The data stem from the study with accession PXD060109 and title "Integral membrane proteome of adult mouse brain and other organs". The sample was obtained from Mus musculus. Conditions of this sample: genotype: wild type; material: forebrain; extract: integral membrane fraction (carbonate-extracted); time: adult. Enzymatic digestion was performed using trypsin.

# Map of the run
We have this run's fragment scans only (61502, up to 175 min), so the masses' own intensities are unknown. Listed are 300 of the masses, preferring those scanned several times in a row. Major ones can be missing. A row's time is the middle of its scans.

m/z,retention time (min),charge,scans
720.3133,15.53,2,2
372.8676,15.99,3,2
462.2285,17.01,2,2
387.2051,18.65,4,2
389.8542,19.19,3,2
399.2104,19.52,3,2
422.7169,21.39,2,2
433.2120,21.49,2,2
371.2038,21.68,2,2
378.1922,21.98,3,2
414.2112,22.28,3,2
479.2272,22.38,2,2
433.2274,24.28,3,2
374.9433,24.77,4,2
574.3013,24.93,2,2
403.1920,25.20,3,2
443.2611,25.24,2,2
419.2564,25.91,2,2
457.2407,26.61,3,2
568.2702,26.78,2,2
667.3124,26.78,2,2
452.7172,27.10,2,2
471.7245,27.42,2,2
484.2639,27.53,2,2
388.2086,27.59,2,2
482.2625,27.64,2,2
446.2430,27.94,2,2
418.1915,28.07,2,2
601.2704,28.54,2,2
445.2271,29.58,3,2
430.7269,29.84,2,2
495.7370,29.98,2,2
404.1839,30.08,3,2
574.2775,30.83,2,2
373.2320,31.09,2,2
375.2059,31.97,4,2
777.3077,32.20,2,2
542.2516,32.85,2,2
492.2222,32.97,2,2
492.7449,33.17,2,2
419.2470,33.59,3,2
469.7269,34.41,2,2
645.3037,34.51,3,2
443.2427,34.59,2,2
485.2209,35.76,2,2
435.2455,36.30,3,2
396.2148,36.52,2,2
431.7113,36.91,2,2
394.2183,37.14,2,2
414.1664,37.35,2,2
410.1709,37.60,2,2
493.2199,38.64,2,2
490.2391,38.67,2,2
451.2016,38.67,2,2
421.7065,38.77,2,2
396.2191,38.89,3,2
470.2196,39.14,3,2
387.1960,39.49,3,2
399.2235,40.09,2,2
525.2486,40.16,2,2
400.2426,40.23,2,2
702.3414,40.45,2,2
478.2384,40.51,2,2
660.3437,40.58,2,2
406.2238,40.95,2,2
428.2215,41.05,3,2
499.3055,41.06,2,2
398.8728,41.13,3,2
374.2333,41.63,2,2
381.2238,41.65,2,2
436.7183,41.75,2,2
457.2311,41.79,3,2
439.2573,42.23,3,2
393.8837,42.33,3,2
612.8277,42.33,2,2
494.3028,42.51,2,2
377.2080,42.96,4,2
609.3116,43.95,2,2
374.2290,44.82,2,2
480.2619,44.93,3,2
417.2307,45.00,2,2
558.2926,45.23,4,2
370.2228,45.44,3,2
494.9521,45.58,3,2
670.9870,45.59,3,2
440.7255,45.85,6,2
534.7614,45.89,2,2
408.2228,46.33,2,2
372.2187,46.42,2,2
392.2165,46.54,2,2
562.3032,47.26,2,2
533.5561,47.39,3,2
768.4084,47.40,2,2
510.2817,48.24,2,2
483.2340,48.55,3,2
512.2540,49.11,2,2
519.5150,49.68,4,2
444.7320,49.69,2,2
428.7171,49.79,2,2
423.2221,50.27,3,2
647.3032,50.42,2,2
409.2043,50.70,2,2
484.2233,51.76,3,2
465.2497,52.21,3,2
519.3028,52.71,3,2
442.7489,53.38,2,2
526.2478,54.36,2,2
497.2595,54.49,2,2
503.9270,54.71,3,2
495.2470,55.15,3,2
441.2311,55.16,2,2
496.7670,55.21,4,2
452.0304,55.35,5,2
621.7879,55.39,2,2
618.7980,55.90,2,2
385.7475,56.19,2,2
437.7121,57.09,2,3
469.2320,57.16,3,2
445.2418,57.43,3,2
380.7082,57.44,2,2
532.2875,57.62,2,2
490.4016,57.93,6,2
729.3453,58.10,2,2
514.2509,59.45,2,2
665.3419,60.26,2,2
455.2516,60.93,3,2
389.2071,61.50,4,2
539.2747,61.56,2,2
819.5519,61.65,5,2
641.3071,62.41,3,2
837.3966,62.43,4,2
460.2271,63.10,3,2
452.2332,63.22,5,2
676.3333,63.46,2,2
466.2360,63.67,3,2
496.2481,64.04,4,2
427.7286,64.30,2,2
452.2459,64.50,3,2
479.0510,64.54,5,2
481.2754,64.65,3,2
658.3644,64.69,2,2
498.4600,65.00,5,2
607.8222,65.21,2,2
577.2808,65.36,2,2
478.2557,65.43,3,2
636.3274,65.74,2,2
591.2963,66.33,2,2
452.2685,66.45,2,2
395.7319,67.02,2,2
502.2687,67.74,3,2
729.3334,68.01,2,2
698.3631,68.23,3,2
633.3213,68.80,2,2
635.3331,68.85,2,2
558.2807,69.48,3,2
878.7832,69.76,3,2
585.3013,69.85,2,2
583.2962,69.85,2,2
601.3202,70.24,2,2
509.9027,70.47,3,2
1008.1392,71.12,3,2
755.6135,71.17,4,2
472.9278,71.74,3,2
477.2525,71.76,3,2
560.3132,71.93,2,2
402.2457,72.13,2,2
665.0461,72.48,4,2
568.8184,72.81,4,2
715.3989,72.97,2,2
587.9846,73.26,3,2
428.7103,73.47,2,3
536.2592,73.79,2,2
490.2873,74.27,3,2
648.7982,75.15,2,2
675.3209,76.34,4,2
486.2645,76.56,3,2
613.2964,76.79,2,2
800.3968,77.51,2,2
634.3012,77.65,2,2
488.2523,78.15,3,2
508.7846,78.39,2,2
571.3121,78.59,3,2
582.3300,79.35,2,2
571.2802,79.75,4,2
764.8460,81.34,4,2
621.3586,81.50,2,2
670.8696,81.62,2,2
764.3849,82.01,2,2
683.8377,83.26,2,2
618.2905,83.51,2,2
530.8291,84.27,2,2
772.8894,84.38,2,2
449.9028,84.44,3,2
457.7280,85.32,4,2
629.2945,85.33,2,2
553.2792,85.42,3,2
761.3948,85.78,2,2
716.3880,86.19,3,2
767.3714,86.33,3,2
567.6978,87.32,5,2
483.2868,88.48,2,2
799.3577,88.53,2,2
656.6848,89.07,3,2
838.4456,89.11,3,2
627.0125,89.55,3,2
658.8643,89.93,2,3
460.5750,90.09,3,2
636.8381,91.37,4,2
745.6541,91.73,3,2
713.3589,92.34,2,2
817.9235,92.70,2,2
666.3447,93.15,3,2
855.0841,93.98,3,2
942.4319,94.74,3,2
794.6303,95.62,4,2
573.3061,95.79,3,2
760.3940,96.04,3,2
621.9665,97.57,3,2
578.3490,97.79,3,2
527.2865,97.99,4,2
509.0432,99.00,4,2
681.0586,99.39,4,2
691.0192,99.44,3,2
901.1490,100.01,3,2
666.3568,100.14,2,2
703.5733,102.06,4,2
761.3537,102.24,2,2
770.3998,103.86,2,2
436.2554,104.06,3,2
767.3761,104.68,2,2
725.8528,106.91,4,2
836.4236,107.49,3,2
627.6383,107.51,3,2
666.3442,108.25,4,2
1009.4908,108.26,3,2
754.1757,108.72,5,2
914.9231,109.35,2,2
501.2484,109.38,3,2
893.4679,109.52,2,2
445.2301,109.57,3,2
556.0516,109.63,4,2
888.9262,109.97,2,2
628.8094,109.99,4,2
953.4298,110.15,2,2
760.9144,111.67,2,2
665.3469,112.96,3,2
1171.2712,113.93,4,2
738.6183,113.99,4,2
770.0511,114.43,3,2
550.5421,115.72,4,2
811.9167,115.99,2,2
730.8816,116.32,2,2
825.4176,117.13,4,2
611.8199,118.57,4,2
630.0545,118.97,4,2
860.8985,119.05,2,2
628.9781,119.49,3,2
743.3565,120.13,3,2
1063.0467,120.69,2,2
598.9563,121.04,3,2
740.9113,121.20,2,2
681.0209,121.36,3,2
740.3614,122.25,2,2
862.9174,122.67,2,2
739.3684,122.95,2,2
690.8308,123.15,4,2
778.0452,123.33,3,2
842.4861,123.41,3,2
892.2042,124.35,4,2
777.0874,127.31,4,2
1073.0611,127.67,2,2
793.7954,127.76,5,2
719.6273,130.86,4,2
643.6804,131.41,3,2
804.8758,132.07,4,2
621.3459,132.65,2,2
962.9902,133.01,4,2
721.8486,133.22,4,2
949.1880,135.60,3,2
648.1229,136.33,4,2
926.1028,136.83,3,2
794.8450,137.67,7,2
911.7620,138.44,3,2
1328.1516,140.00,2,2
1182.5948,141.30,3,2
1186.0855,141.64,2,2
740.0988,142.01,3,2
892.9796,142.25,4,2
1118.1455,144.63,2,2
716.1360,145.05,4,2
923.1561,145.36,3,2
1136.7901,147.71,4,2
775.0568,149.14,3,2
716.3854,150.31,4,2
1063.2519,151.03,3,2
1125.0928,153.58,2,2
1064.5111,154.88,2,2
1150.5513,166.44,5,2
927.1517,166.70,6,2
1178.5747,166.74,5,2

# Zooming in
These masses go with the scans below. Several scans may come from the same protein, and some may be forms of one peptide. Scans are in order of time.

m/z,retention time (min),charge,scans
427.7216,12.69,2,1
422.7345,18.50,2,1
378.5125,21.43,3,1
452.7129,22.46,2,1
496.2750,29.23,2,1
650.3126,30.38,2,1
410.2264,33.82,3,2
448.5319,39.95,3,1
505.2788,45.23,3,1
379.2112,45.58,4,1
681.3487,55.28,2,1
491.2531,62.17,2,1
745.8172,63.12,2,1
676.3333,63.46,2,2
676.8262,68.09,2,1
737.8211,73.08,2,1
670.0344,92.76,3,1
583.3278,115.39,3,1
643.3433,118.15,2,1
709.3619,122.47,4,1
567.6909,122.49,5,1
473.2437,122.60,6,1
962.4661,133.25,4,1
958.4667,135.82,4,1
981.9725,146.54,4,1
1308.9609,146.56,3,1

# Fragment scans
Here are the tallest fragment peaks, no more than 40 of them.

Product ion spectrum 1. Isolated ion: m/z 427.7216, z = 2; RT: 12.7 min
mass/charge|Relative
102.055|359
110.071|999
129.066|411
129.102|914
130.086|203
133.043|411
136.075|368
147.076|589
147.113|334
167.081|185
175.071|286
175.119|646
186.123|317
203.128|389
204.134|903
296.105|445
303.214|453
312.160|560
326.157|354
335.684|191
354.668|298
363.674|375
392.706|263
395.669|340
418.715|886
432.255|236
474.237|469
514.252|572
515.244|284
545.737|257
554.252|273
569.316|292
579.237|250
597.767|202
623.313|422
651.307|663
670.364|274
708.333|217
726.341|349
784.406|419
Peptide candidates:
  RNWGHGK (confidence 90%)
Matched peaks:
mz,ion
147.113,y1
204.134,y2
514.252,b4
651.307,b5
326.157,b5++
708.333,b6
354.668,b6++
129.102,y1-H2O
130.086,y1-NH3
186.123,y2-H2O
623.313,a5
418.715,parent-H2O++
110.071,imm(H)
Looks chimeric with: SSC[+57.0215]YNTHEKR/3 at m/z 427.86, with b2 175.071, y1 175.119, y2 303.214, y3 432.255, y4 569.316, y5 670.364, y6 784.406

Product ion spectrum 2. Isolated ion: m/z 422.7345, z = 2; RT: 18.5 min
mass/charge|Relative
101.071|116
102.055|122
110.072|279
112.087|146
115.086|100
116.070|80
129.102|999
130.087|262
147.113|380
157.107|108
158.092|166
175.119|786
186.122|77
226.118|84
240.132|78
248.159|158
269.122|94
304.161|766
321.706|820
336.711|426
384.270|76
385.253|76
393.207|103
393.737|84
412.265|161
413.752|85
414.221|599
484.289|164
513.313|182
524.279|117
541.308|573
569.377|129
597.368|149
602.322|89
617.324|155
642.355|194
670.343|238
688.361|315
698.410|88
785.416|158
Peptide candidates:
  RAALEER (confidence 99%)
Matched peaks:
mz,ion
175.119,y1
304.161,y2
617.324,y5
688.361,y6
412.265,b4
541.308,b5
157.107,y1-H2O
158.092,y1-NH3
524.279,b5-NH3
384.270,a4
513.313,a5
414.221,parent-NH3++
102.055,imm(E)
112.087,imm(R-NH3)

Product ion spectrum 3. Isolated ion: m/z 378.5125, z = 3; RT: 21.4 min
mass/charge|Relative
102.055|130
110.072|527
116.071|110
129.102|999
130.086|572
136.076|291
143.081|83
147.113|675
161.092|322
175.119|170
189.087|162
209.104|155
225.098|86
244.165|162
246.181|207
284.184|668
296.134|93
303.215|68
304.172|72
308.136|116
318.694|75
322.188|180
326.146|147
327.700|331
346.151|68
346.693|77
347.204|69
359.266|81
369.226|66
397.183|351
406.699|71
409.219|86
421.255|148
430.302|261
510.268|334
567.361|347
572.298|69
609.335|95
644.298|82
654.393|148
Peptide candidates:
  YGTPATSGHDK (confidence 90%)
Matched peaks:
mz,ion
147.113,y1
644.298,y6
406.699,y8++
129.102,y1-H2O
130.086,y1-NH3
110.072,imm(H)
136.076,imm(Y)

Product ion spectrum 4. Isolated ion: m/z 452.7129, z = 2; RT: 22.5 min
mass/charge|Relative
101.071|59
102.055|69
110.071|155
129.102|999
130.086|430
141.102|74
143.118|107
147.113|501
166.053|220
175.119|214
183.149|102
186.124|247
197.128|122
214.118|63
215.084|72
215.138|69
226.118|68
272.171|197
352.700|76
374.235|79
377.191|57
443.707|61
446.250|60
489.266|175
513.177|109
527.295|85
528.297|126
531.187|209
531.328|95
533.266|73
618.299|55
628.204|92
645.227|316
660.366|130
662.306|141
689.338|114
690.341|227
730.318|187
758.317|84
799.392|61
Peptide candidates:
  C[+39.9949]GSKDNIK (confidence 70%)
Matched peaks:
mz,ion
147.113,y1
374.235,y3
489.266,y4
352.700,y6++
531.187,b5
645.227,b6
758.317,b7
129.102,y1-H2O
130.086,y1-NH3
513.177,b5-H2O
628.204,b6-NH3
730.318,a7
443.707,parent-H2O++

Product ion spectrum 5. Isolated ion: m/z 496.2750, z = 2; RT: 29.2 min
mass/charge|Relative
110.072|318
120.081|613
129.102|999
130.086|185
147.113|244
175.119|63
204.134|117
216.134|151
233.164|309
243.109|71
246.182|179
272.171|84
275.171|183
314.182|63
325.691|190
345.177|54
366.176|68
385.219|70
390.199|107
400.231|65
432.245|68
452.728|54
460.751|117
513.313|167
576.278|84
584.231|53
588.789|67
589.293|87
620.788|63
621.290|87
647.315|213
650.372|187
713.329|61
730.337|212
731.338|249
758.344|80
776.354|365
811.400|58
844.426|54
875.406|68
Peptide candidates:
  KSEAAETKK (confidence 35%)
  RGMTVEGLK as its M+1 isotope (confidence 10%)
The evidence is split between these peptides.
Matched peaks (best match):
mz,ion
147.113,y1
216.134,b2
345.177,b3
129.102,y1-H2O
130.086,y1-NH3

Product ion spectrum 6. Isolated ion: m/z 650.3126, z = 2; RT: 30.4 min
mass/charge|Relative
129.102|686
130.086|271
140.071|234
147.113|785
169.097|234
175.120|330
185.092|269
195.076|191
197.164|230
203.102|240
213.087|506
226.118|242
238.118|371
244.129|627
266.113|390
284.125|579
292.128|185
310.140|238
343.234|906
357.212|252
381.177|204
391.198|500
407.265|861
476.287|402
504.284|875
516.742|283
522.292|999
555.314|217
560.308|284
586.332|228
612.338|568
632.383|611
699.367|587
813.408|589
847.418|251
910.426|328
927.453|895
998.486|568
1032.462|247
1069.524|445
Peptide candidates:
  ETAANNSGPDPVK (confidence 99%)
Matched peaks:
mz,ion
147.113,y1
343.234,y3
555.314,y5
612.338,y6
699.367,y7
813.408,y8
927.453,y9
998.486,y10
1069.524,y11
129.102,y1-H2O
130.086,y1-NH3
910.426,y9-NH3
213.087,b2-H2O
284.125,b3-H2O
203.102,a2
226.118,int TAA-H2O
244.129,int TAA
310.140,int PDP

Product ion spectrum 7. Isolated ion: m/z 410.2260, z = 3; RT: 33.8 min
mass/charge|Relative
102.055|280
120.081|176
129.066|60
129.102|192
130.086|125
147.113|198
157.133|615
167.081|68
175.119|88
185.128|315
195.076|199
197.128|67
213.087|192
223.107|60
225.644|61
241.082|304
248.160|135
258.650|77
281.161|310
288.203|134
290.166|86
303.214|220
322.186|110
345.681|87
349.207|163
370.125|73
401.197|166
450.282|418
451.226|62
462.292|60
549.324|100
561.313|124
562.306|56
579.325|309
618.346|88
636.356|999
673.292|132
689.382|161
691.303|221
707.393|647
Peptide candidates:
  QLAAEQGKDIR (confidence 60%)
  GKLDGNQDLIR (confidence 5%)
The evidence is split between these peptides.
Matched peaks (best match):
mz,ion
175.119,y1
288.203,y2
102.055,imm(E)

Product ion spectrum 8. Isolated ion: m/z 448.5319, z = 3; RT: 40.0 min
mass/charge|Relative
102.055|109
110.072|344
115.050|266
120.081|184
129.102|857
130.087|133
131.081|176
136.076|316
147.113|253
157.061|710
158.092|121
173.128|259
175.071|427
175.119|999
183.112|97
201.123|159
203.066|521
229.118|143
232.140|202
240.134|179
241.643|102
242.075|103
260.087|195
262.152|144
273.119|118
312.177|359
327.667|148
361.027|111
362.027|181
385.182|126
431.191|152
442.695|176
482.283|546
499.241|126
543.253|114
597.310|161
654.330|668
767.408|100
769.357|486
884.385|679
Peptide candidates:
  SDGSLDDGDGIHR (confidence 99%)
Matched peaks:
mz,ion
175.119,y1
312.177,y2
482.283,y4
241.643,y4++
597.310,y5
654.330,y6
327.667,y6++
769.357,y7
385.182,y7++
884.385,y8
442.695,y8++
499.241,y9++
203.066,b2
260.087,b3
158.092,y1-NH3
242.075,b3-H2O
175.071,a2
173.128,int SL-CO
183.112,int SL-H2O
201.123,int SL
229.118,int LD
110.072,imm(H)

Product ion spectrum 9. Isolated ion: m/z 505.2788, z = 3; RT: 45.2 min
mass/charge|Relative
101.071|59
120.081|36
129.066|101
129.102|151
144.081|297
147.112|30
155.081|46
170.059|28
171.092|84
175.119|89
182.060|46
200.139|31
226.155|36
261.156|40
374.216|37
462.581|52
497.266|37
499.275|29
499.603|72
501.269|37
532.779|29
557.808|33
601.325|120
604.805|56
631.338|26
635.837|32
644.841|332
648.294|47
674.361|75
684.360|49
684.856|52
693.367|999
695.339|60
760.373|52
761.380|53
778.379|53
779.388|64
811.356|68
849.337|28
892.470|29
Peptide candidates:
  KPSSLGNRPSAPFR (confidence 99%)
Matched peaks:
mz,ion
175.119,y1
674.361,y6
501.269,y9++
557.808,y10++
601.325,y11++
644.841,y12++
693.367,y13++
462.581,y13+++
226.155,b2
684.360,b7
635.837,y12-H2O++
684.856,y13-NH3++
499.275,parent-H2O+++
499.603,parent-NH3+++
120.081,imm(F)

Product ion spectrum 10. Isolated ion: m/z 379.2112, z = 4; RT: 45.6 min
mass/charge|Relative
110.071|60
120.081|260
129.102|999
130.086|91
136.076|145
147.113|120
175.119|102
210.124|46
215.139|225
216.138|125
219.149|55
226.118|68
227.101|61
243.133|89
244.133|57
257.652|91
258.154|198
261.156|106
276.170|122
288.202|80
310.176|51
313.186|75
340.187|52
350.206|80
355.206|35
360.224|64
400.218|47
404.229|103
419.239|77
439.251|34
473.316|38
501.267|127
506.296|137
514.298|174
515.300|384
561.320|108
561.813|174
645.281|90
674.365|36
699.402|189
The same neutral mass as scan 9, at another charge and at about the same time. The peaks in common include scan 9's y1, y6 and y9++.
Peptide candidates:
  KPSSLGNRPSAPFR (confidence 90%)
Matched peaks:
mz,ion
175.119,y1
419.239,y3
210.124,y3++
674.365,y6
501.267,y9++
313.186,b3
400.218,b4
120.081,imm(F)

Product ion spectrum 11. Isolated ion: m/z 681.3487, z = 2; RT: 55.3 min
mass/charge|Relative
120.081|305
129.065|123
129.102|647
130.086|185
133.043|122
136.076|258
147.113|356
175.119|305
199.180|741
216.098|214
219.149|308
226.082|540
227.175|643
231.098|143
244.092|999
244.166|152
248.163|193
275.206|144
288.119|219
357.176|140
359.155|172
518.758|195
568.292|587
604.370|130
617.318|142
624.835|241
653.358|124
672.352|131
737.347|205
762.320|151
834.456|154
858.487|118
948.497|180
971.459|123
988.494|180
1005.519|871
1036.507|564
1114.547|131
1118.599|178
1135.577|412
Peptide candidates:
  [+27.9949]-SQIGNTESELKK (confidence 85%)
  S[+27.9949]QIGNTESELKK (confidence 5%)
Same sequence; the site is what is uncertain.
Matched peaks (best match):
mz,ion
147.113,y1
275.206,y2
604.370,y5
834.456,y7
948.497,y8
1005.519,y9
1118.599,y10
244.092,b2
357.176,b3
129.102,y1-H2O
130.086,y1-NH3
988.494,y9-NH3
226.082,b2-H2O
216.098,a2

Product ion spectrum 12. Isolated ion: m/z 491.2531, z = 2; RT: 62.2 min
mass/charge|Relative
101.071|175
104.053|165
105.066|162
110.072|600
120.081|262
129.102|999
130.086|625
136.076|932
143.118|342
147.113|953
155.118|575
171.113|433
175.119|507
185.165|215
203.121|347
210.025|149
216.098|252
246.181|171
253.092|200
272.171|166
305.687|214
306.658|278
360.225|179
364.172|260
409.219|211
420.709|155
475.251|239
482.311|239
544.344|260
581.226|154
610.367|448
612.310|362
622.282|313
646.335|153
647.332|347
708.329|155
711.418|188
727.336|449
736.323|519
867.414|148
Peptide candidates:
  [+27.9949]-LLDHDNVK (confidence 90%)
Matched peaks:
mz,ion
147.113,y1
246.181,y2
360.225,y3
475.251,y4
612.310,y5
306.658,y5++
727.336,y6
364.172,y6++
420.709,y7++
622.282,b5
736.323,b6
129.102,y1-H2O
130.086,y1-NH3
708.329,a6
110.072,imm(H)

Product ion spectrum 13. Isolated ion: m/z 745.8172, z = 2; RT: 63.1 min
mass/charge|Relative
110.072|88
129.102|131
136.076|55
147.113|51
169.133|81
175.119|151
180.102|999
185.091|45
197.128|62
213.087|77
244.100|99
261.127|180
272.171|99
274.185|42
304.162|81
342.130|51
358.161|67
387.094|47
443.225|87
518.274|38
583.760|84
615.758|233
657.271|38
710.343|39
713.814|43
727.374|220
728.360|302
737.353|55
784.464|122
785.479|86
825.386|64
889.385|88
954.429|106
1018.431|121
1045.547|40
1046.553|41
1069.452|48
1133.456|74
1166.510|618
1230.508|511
Peptide candidates:
  LM[+15.9949]PDEGSM[+15.9949]YYPR (confidence 99%)
Matched peaks:
mz,ion
175.119,y1
272.171,y2
889.385,y7
1018.431,y8
1133.456,y9
1230.508,y10
615.758,y10++
261.127,b2
825.386,y7-CH4SO
954.429,y8-CH4SO
1069.452,y9-CH4SO
1166.510,y10-CH4SO
583.760,y10-CH4SO++
197.128,b2-CH4SO
713.814,parent-CH4SO++
342.130,int PDE
136.076,imm(Y)

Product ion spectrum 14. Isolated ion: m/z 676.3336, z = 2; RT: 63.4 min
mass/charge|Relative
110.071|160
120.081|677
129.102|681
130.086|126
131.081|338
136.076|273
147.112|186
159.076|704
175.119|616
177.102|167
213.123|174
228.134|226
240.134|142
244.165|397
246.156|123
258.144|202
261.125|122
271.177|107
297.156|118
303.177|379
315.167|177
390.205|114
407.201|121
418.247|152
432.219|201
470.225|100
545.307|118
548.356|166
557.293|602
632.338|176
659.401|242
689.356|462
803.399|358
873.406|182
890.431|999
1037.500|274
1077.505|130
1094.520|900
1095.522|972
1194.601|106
Peptide candidates:
  SAVGFSNGSLEQR (confidence 99%)
Matched peaks:
mz,ion
175.119,y1
303.177,y2
432.219,y3
545.307,y4
632.338,y5
689.356,y6
803.399,y7
890.431,y8
1037.500,y9
1094.520,y10
159.076,b2
258.144,b3
315.167,b4
873.406,y8-NH3
240.134,b3-H2O
297.156,b4-H2O
131.081,a2
228.134,int AVG
120.081,imm(F)
1095.522,y10 M+1

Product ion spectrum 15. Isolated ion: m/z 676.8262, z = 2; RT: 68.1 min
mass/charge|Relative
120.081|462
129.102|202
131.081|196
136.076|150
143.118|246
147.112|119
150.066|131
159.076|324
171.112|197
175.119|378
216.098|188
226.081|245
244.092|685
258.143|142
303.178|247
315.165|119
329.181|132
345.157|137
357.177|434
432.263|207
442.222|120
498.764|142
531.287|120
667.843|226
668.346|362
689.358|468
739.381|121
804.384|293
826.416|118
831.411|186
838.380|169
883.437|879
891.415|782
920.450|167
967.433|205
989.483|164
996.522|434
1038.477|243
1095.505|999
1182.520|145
Against scan 14, this peptide measures about 0.99 Da heavier. Recurring here: scan 14's b2, b3, b4, y1, y2 and y6. Shifted by that mass: scan 14's y7 to 804.384, y8 to 891.415, y9 to 1038.477, y10 to 1095.505.
Peptide candidates:
  SAVGFSN[+0.9840]GSLEQR (confidence 99%)
Matched peaks:
mz,ion
175.119,y1
303.178,y2
689.358,y6
804.384,y7
891.415,y8
1038.477,y9
1095.505,y10
159.076,b2
258.143,b3
315.165,b4
131.081,a2
143.118,int AV-CO
171.112,int AV
120.081,imm(F)

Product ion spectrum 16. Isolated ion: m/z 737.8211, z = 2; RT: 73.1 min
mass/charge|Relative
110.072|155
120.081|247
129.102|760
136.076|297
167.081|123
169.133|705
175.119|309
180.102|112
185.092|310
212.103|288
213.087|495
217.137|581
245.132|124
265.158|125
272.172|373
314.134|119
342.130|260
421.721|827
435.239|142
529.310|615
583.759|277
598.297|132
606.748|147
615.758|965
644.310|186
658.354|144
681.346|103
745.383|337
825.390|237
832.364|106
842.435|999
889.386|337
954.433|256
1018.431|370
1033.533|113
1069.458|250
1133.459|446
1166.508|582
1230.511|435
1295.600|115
Compared with scan 13, the neutral mass is about 15.99 Da lighter. Recurring here: scan 13's y1, y2, y7, y8, y9, y10 and y10++. Moved by the same mass: scan 13's b2 to 245.132.
Peptide candidates:
  LMPDEGSM[+15.9949]YYPR (confidence 99%)
Matched peaks:
mz,ion
175.119,y1
272.172,y2
435.239,y3
598.297,y4
832.364,y6
889.386,y7
1018.431,y8
1133.459,y9
1230.511,y10
615.758,y10++
245.132,b2
825.390,y7-CH4SO
954.433,y8-CH4SO
1069.458,y9-CH4SO
1166.508,y10-CH4SO
583.759,y10-CH4SO++
606.748,y10-H2O++
217.137,a2
342.130,int PDE
136.076,imm(Y)

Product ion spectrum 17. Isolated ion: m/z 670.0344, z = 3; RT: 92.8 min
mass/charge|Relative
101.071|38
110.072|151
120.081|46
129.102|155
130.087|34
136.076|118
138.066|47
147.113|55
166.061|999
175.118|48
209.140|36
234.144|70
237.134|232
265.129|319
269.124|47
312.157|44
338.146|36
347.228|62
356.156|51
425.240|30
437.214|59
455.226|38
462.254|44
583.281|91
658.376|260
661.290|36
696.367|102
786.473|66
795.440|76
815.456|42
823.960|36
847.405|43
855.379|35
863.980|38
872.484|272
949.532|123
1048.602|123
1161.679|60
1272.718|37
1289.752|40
Peptide candidates:
  [+27.9949]-HVPGGGSVQIVYKPVDLSK (confidence 90%)
Matched peaks:
mz,ion
147.113,y1
234.144,y2
347.228,y3
462.254,y4
658.376,y6
786.473,y7
949.532,y8
1048.602,y9
1161.679,y10
1289.752,y11
795.440,y15++
823.960,y16++
872.484,y17++
166.061,b1
265.129,b2
847.405,b9
129.102,y1-H2O
130.087,y1-NH3
1272.718,y11-NH3
138.066,a1
237.134,a2
269.124,int PGGG
312.157,int PVD
356.156,int PGGGS
425.240,int PVDL
455.226,int PGGGSV
101.071,imm(Q)
110.072,imm(H)
136.076,imm(Y)

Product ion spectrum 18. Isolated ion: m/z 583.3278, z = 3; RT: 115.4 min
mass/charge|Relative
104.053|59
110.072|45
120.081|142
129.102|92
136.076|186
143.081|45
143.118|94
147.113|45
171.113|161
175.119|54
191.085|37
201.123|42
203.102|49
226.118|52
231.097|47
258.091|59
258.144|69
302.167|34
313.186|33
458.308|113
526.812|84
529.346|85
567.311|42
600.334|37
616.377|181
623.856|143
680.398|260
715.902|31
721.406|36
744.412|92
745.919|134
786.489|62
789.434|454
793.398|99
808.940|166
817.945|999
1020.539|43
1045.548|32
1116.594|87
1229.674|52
Peptide candidates:
  LGSMILALRPRPNYF (confidence 99%)
Matched peaks:
mz,ion
793.398,y6
567.311,y9++
623.856,y10++
680.398,y11++
745.919,y12++
789.434,y13++
817.945,y14++
171.113,b2
258.144,b3
526.812,b10++
1045.548,y8-NH3
1116.594,y9-NH3
1229.674,y10-NH3
808.940,y14-H2O++
143.118,a2
104.053,imm(M)
120.081,imm(F)
136.076,imm(Y)

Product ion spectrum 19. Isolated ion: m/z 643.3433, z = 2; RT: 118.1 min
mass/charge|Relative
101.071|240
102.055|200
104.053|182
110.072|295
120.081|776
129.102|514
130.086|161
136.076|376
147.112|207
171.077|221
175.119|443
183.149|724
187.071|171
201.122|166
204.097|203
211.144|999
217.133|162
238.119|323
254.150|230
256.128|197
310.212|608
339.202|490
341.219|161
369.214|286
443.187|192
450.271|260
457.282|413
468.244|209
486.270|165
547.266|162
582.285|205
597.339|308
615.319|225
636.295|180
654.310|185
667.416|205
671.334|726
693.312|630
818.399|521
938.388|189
Peptide candidates:
  GTPLVFPLQENA (confidence 90%)
Matched peaks:
mz,ion
204.097,y2
671.334,y6
818.399,y7
256.128,b3
369.214,b4
187.071,y2-NH3
443.187,y4-H2O
654.310,y6-NH3
238.119,b3-H2O
450.271,b5-H2O
597.339,b6-H2O
341.219,a4
310.212,int PLV
339.202,int PLQ
457.282,int PLVF
468.244,int PLQE
486.270,int FPLQ
582.285,int PLQEN
667.416,int PLVFPL
101.071,imm(Q)
102.055,imm(E)
120.081,imm(F)

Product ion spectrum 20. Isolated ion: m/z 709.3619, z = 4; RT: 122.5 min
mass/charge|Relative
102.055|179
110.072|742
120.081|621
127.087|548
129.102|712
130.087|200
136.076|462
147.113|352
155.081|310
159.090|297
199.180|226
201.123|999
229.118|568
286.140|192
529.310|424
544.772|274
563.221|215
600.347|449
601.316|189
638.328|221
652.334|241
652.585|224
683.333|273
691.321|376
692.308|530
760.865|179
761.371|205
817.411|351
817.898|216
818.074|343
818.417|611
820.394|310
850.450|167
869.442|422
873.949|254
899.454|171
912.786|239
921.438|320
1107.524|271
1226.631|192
Peptide candidates:
  VEGPPDKEVHLILYHWTHSFSSQK (confidence 90%)
Matched peaks:
mz,ion
147.113,y1
683.333,y6
820.394,y7
921.438,y8
1107.524,y9
760.865,y12++
817.411,y13++
873.949,y14++
1226.631,y20++
818.074,y20+++
850.450,y21+++
869.442,y22+++
652.334,y22++++
229.118,b2
286.140,b3
544.772,b10++
601.316,b11++
129.102,y1-H2O
130.087,y1-NH3
201.123,a2
127.087,int GP-CO
155.081,int GP
102.055,imm(E)
110.072,imm(H)
120.081,imm(F)
136.076,imm(Y)
159.090,imm(W)
652.585,y22++++ M+1
761.371,y12++ M+1

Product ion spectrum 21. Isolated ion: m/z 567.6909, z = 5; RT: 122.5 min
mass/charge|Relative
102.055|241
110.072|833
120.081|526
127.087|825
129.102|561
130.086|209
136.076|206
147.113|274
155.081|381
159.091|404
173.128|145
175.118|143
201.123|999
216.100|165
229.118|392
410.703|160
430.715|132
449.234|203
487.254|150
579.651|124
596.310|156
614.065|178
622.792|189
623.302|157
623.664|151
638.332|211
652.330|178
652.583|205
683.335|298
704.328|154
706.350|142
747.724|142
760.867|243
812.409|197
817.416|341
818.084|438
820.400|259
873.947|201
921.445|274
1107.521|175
Same neutral mass as scan 20, at another charge and at about the same time. The peaks in common include that scan's y6, y7, y8, y9, y12++, y13++, y14++ and y20+++.
Peptide candidates:
  VEGPPDKEVHLILYHWTHSFSSQK (confidence 99%)
Matched peaks:
mz,ion
147.113,y1
449.234,y4
596.310,y5
683.335,y6
820.400,y7
410.703,y7++
921.445,y8
1107.521,y9
622.792,y10++
704.328,y11++
760.867,y12++
817.416,y13++
873.947,y14++
818.084,y20+++
229.118,b2
129.102,y1-H2O
130.086,y1-NH3
706.350,b7-NH3
201.123,a2
127.087,int GP-CO
155.081,int GP
102.055,imm(E)
110.072,imm(H)
120.081,imm(F)
136.076,imm(Y)
159.091,imm(W)

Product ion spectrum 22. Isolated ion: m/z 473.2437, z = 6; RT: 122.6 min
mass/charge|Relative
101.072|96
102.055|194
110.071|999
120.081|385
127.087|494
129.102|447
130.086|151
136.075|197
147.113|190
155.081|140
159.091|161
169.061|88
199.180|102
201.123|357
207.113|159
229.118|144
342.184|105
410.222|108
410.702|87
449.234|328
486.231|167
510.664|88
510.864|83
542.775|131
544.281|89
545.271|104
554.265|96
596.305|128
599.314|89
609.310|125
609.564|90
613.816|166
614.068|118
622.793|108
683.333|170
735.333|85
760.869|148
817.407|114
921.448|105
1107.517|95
Same neutral mass as scan 20, at another charge and at about the same time. Recurring here: that scan's b2, y1, y6, y8, y9, y12++ and y13++.
Peptide candidates:
  VEGPPDKEVHLILYHWTHSFSSQK (confidence 90%)
Matched peaks:
mz,ion
147.113,y1
449.234,y4
596.305,y5
683.333,y6
410.702,y7++
921.448,y8
1107.517,y9
554.265,y9++
622.793,y10++
760.869,y12++
817.407,y13++
545.271,y13+++
229.118,b2
129.102,y1-H2O
130.086,y1-NH3
201.123,a2
127.087,int GP-CO
155.081,int GP
101.072,imm(Q)
102.055,imm(E)
110.071,imm(H)
120.081,imm(F)
136.075,imm(Y)
159.091,imm(W)

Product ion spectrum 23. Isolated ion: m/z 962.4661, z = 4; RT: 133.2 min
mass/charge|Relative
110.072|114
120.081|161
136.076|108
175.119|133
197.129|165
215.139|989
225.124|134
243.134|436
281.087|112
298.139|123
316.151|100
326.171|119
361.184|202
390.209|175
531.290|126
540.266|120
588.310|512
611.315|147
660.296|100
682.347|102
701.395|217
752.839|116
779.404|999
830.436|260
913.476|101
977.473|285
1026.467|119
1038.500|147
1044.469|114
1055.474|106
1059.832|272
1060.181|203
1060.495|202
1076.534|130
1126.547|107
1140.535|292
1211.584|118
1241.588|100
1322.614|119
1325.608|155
Peptide candidates:
  ELLDSLPMDAYTHGC[+57.0215]ILHPELTVDSM[+15.9949]IPAYATTR (confidence 55%)
Matched peaks:
mz,ion
175.119,y1
611.315,y5
682.347,y6
779.404,y7
390.209,y7++
1126.547,y10
1241.588,y11
243.134,b2
225.124,b2-H2O
540.266,b5-H2O
215.139,a2
298.139,int LDS-H2O
316.151,int LDS
110.072,imm(H)
136.076,imm(Y)

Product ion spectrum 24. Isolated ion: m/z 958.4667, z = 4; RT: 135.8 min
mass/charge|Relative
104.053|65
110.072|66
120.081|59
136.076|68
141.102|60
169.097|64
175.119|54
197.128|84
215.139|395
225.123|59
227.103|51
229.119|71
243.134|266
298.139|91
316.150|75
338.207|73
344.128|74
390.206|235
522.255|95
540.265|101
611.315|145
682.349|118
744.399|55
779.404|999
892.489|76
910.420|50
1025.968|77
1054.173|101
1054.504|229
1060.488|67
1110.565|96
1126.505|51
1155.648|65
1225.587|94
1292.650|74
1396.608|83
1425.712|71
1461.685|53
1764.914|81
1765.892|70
Peptide candidates:
  ELLDSLPMDAYTHGC[+57.0215]ILHPELTVDSMIPAYATTR (confidence 90%)
Matched peaks:
mz,ion
175.119,y1
611.315,y5
682.349,y6
779.404,y7
390.206,y7++
892.489,y8
1110.565,y10
1225.587,y11
1425.712,y13
1054.173,y28+++
243.134,b2
225.123,b2-H2O
338.207,b3-H2O
540.265,b5-H2O
215.139,a2
141.102,int PA-CO
169.097,int PA
227.103,int PE
229.119,int LD
298.139,int LDS-H2O
316.150,int LDS
344.128,int PMD
104.053,imm(M)
110.072,imm(H)
136.076,imm(Y)
1054.504,y28+++ M+1

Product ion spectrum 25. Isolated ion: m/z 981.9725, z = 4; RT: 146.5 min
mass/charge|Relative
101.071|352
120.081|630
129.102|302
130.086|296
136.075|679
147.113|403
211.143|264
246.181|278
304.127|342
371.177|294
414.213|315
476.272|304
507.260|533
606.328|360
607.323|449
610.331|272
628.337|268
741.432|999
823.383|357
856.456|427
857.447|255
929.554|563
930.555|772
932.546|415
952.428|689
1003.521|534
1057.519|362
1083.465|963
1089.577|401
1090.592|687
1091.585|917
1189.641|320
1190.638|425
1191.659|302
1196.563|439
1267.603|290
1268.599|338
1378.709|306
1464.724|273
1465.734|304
Peptide candidates:
  WVQTLSDQVQEELQSSQVTQELTALMEDTMTEVK (confidence 90%)
Matched peaks:
mz,ion
147.113,y1
246.181,y2
476.272,y4
823.383,y7
952.428,y8
1083.465,y9
1196.563,y10
1267.603,y11
414.213,b3
628.337,b5
1057.519,b9
129.102,y1-H2O
130.086,y1-NH3
610.331,b5-H2O
101.071,imm(Q)
1268.599,y11 M+1
Looks chimeric with: YASILMGISNGVGTLSGMVC[+57.0215]PLIVGAMTK/3 at m/z 980.84, with y5 507.260, y6 606.328, y9 929.554, y10 1089.577

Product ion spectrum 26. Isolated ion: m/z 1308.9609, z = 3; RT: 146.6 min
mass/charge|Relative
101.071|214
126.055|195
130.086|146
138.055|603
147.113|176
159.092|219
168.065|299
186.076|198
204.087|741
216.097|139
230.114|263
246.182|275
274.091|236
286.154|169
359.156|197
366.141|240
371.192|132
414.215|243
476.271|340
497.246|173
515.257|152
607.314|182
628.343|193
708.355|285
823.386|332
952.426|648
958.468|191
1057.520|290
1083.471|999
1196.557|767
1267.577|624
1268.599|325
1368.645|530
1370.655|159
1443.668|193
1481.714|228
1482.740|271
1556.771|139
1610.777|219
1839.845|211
The same neutral mass as scan 25, in a different charge state and at about the same time. Shared peaks include scan 25's y1, y2, y4, y7, y8, y9, y10 and y11.
Peptide candidates:
  WVQTLSDQVQEELQSSQVTQELTALMEDTMTEVK (confidence 99%)
Matched peaks:
mz,ion
147.113,y1
246.182,y2
476.271,y4
607.314,y5
708.355,y6
823.386,y7
952.426,y8
1083.471,y9
1196.557,y10
1267.577,y11
1368.645,y12
1481.714,y13
1610.777,y14
1839.845,y16
1370.655,y24++
286.154,b2
414.215,b3
515.257,b4
628.343,b5
958.468,b8
1057.520,b9
1443.668,b12
1556.771,b13
130.086,y1-NH3
497.246,b4-H2O
216.097,int QS
230.114,int QT
359.156,int TQE
371.192,int ELQ
101.071,imm(Q)
159.092,imm(W)

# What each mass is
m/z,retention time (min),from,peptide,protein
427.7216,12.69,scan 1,RNWGHGK,Gdap1
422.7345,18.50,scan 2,RAALEER,Map7d1
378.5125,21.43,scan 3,YGTPATSGHDK,Slc9a7
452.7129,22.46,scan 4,C[+39.9949]GSKDNIK (uncertain),"Mapt (or a close relative), if the peptide is right"
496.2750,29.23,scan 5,KSEAAETKK (only a guess),"Map7d1, if the peptide is right"
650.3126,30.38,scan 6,ETAANNSGPDPVK,Map7d1
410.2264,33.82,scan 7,QLAAEQGKDIR (uncertain),"Etfdh, if the peptide is right"
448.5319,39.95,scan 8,SDGSLDDGDGIHR,Serinc1
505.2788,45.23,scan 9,KPSSLGNRPSAPFR,Gprc5b
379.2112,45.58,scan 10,KPSSLGNRPSAPFR,Gprc5b
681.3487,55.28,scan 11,[+27.9949]-SQIGNTESELKK (site uncertain),Gdap1
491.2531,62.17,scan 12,[+27.9949]-LLDHDNVK,Gdap1
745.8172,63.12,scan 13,LM[+15.9949]PDEGSM[+15.9949]YYPR,Gdap1
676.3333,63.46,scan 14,SAVGFSNGSLEQR,Gprc5b
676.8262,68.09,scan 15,SAVGFSN[+0.9840]GSLEQR,Gprc5b
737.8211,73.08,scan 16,LMPDEGSM[+15.9949]YYPR,Gdap1
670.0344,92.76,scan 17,[+27.9949]-HVPGGGSVQIVYKPVDLSK,Mapt
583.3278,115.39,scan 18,LGSMILALRPRPNYF,Gdap1
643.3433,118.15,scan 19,GTPLVFPLQENA,Slc9a7
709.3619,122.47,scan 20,VEGPPDKEVHLILYHWTHSFSSQK,Gdap1
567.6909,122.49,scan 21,VEGPPDKEVHLILYHWTHSFSSQK,Gdap1
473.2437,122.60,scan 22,VEGPPDKEVHLILYHWTHSFSSQK,Gdap1
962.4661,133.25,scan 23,ELLDSLPMDAYTHGC[+57.0215]ILHPELTVDSM[+15.9949]IPAYATTR (uncertain),"Gdap1, if the peptide is right"
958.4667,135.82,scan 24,ELLDSLPMDAYTHGC[+57.0215]ILHPELTVDSMIPAYATTR,Gdap1
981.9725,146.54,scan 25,WVQTLSDQVQEELQSSQVTQELTALMEDTMTEVK,Apoe
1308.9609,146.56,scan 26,WVQTLSDQVQEELQSSQVTQELTALMEDTMTEVK,Apoe

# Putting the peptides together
- Scans 1, 11, 12, 13, 16, 18, 20, 21, 22 and 24: 7 peptides of Ganglioside-induced differentiation-associated protein 1 (Gdap1, O88741). These scans cover residues 16-39, 109-120, 126-159, 162-173, 196-203, 266-272 and 344-358 of its 358 residues. Scan 23 may belong here too.
- Scans 2 and 6: 2 peptides of MAP7 domain-containing protein 1 (Map7d1, A2AJI0). These scans cover residues 195-201 and 740-752 of its 846 residues. Scan 5 may belong here too.
- Scans 3 and 19: 2 peptides of Sodium/hydrogen exchanger 7 (Slc9a7, Q8BLV3). These scans cover residues 118-128 and 715-726 of its 726 residues.
- Scans 9, 10, 14 and 15: 2 peptides of G-protein coupled receptor family C group 5 member B (Gprc5b, Q923Z0). These scans cover residues 347-359 and 366-379 of its 410 residues.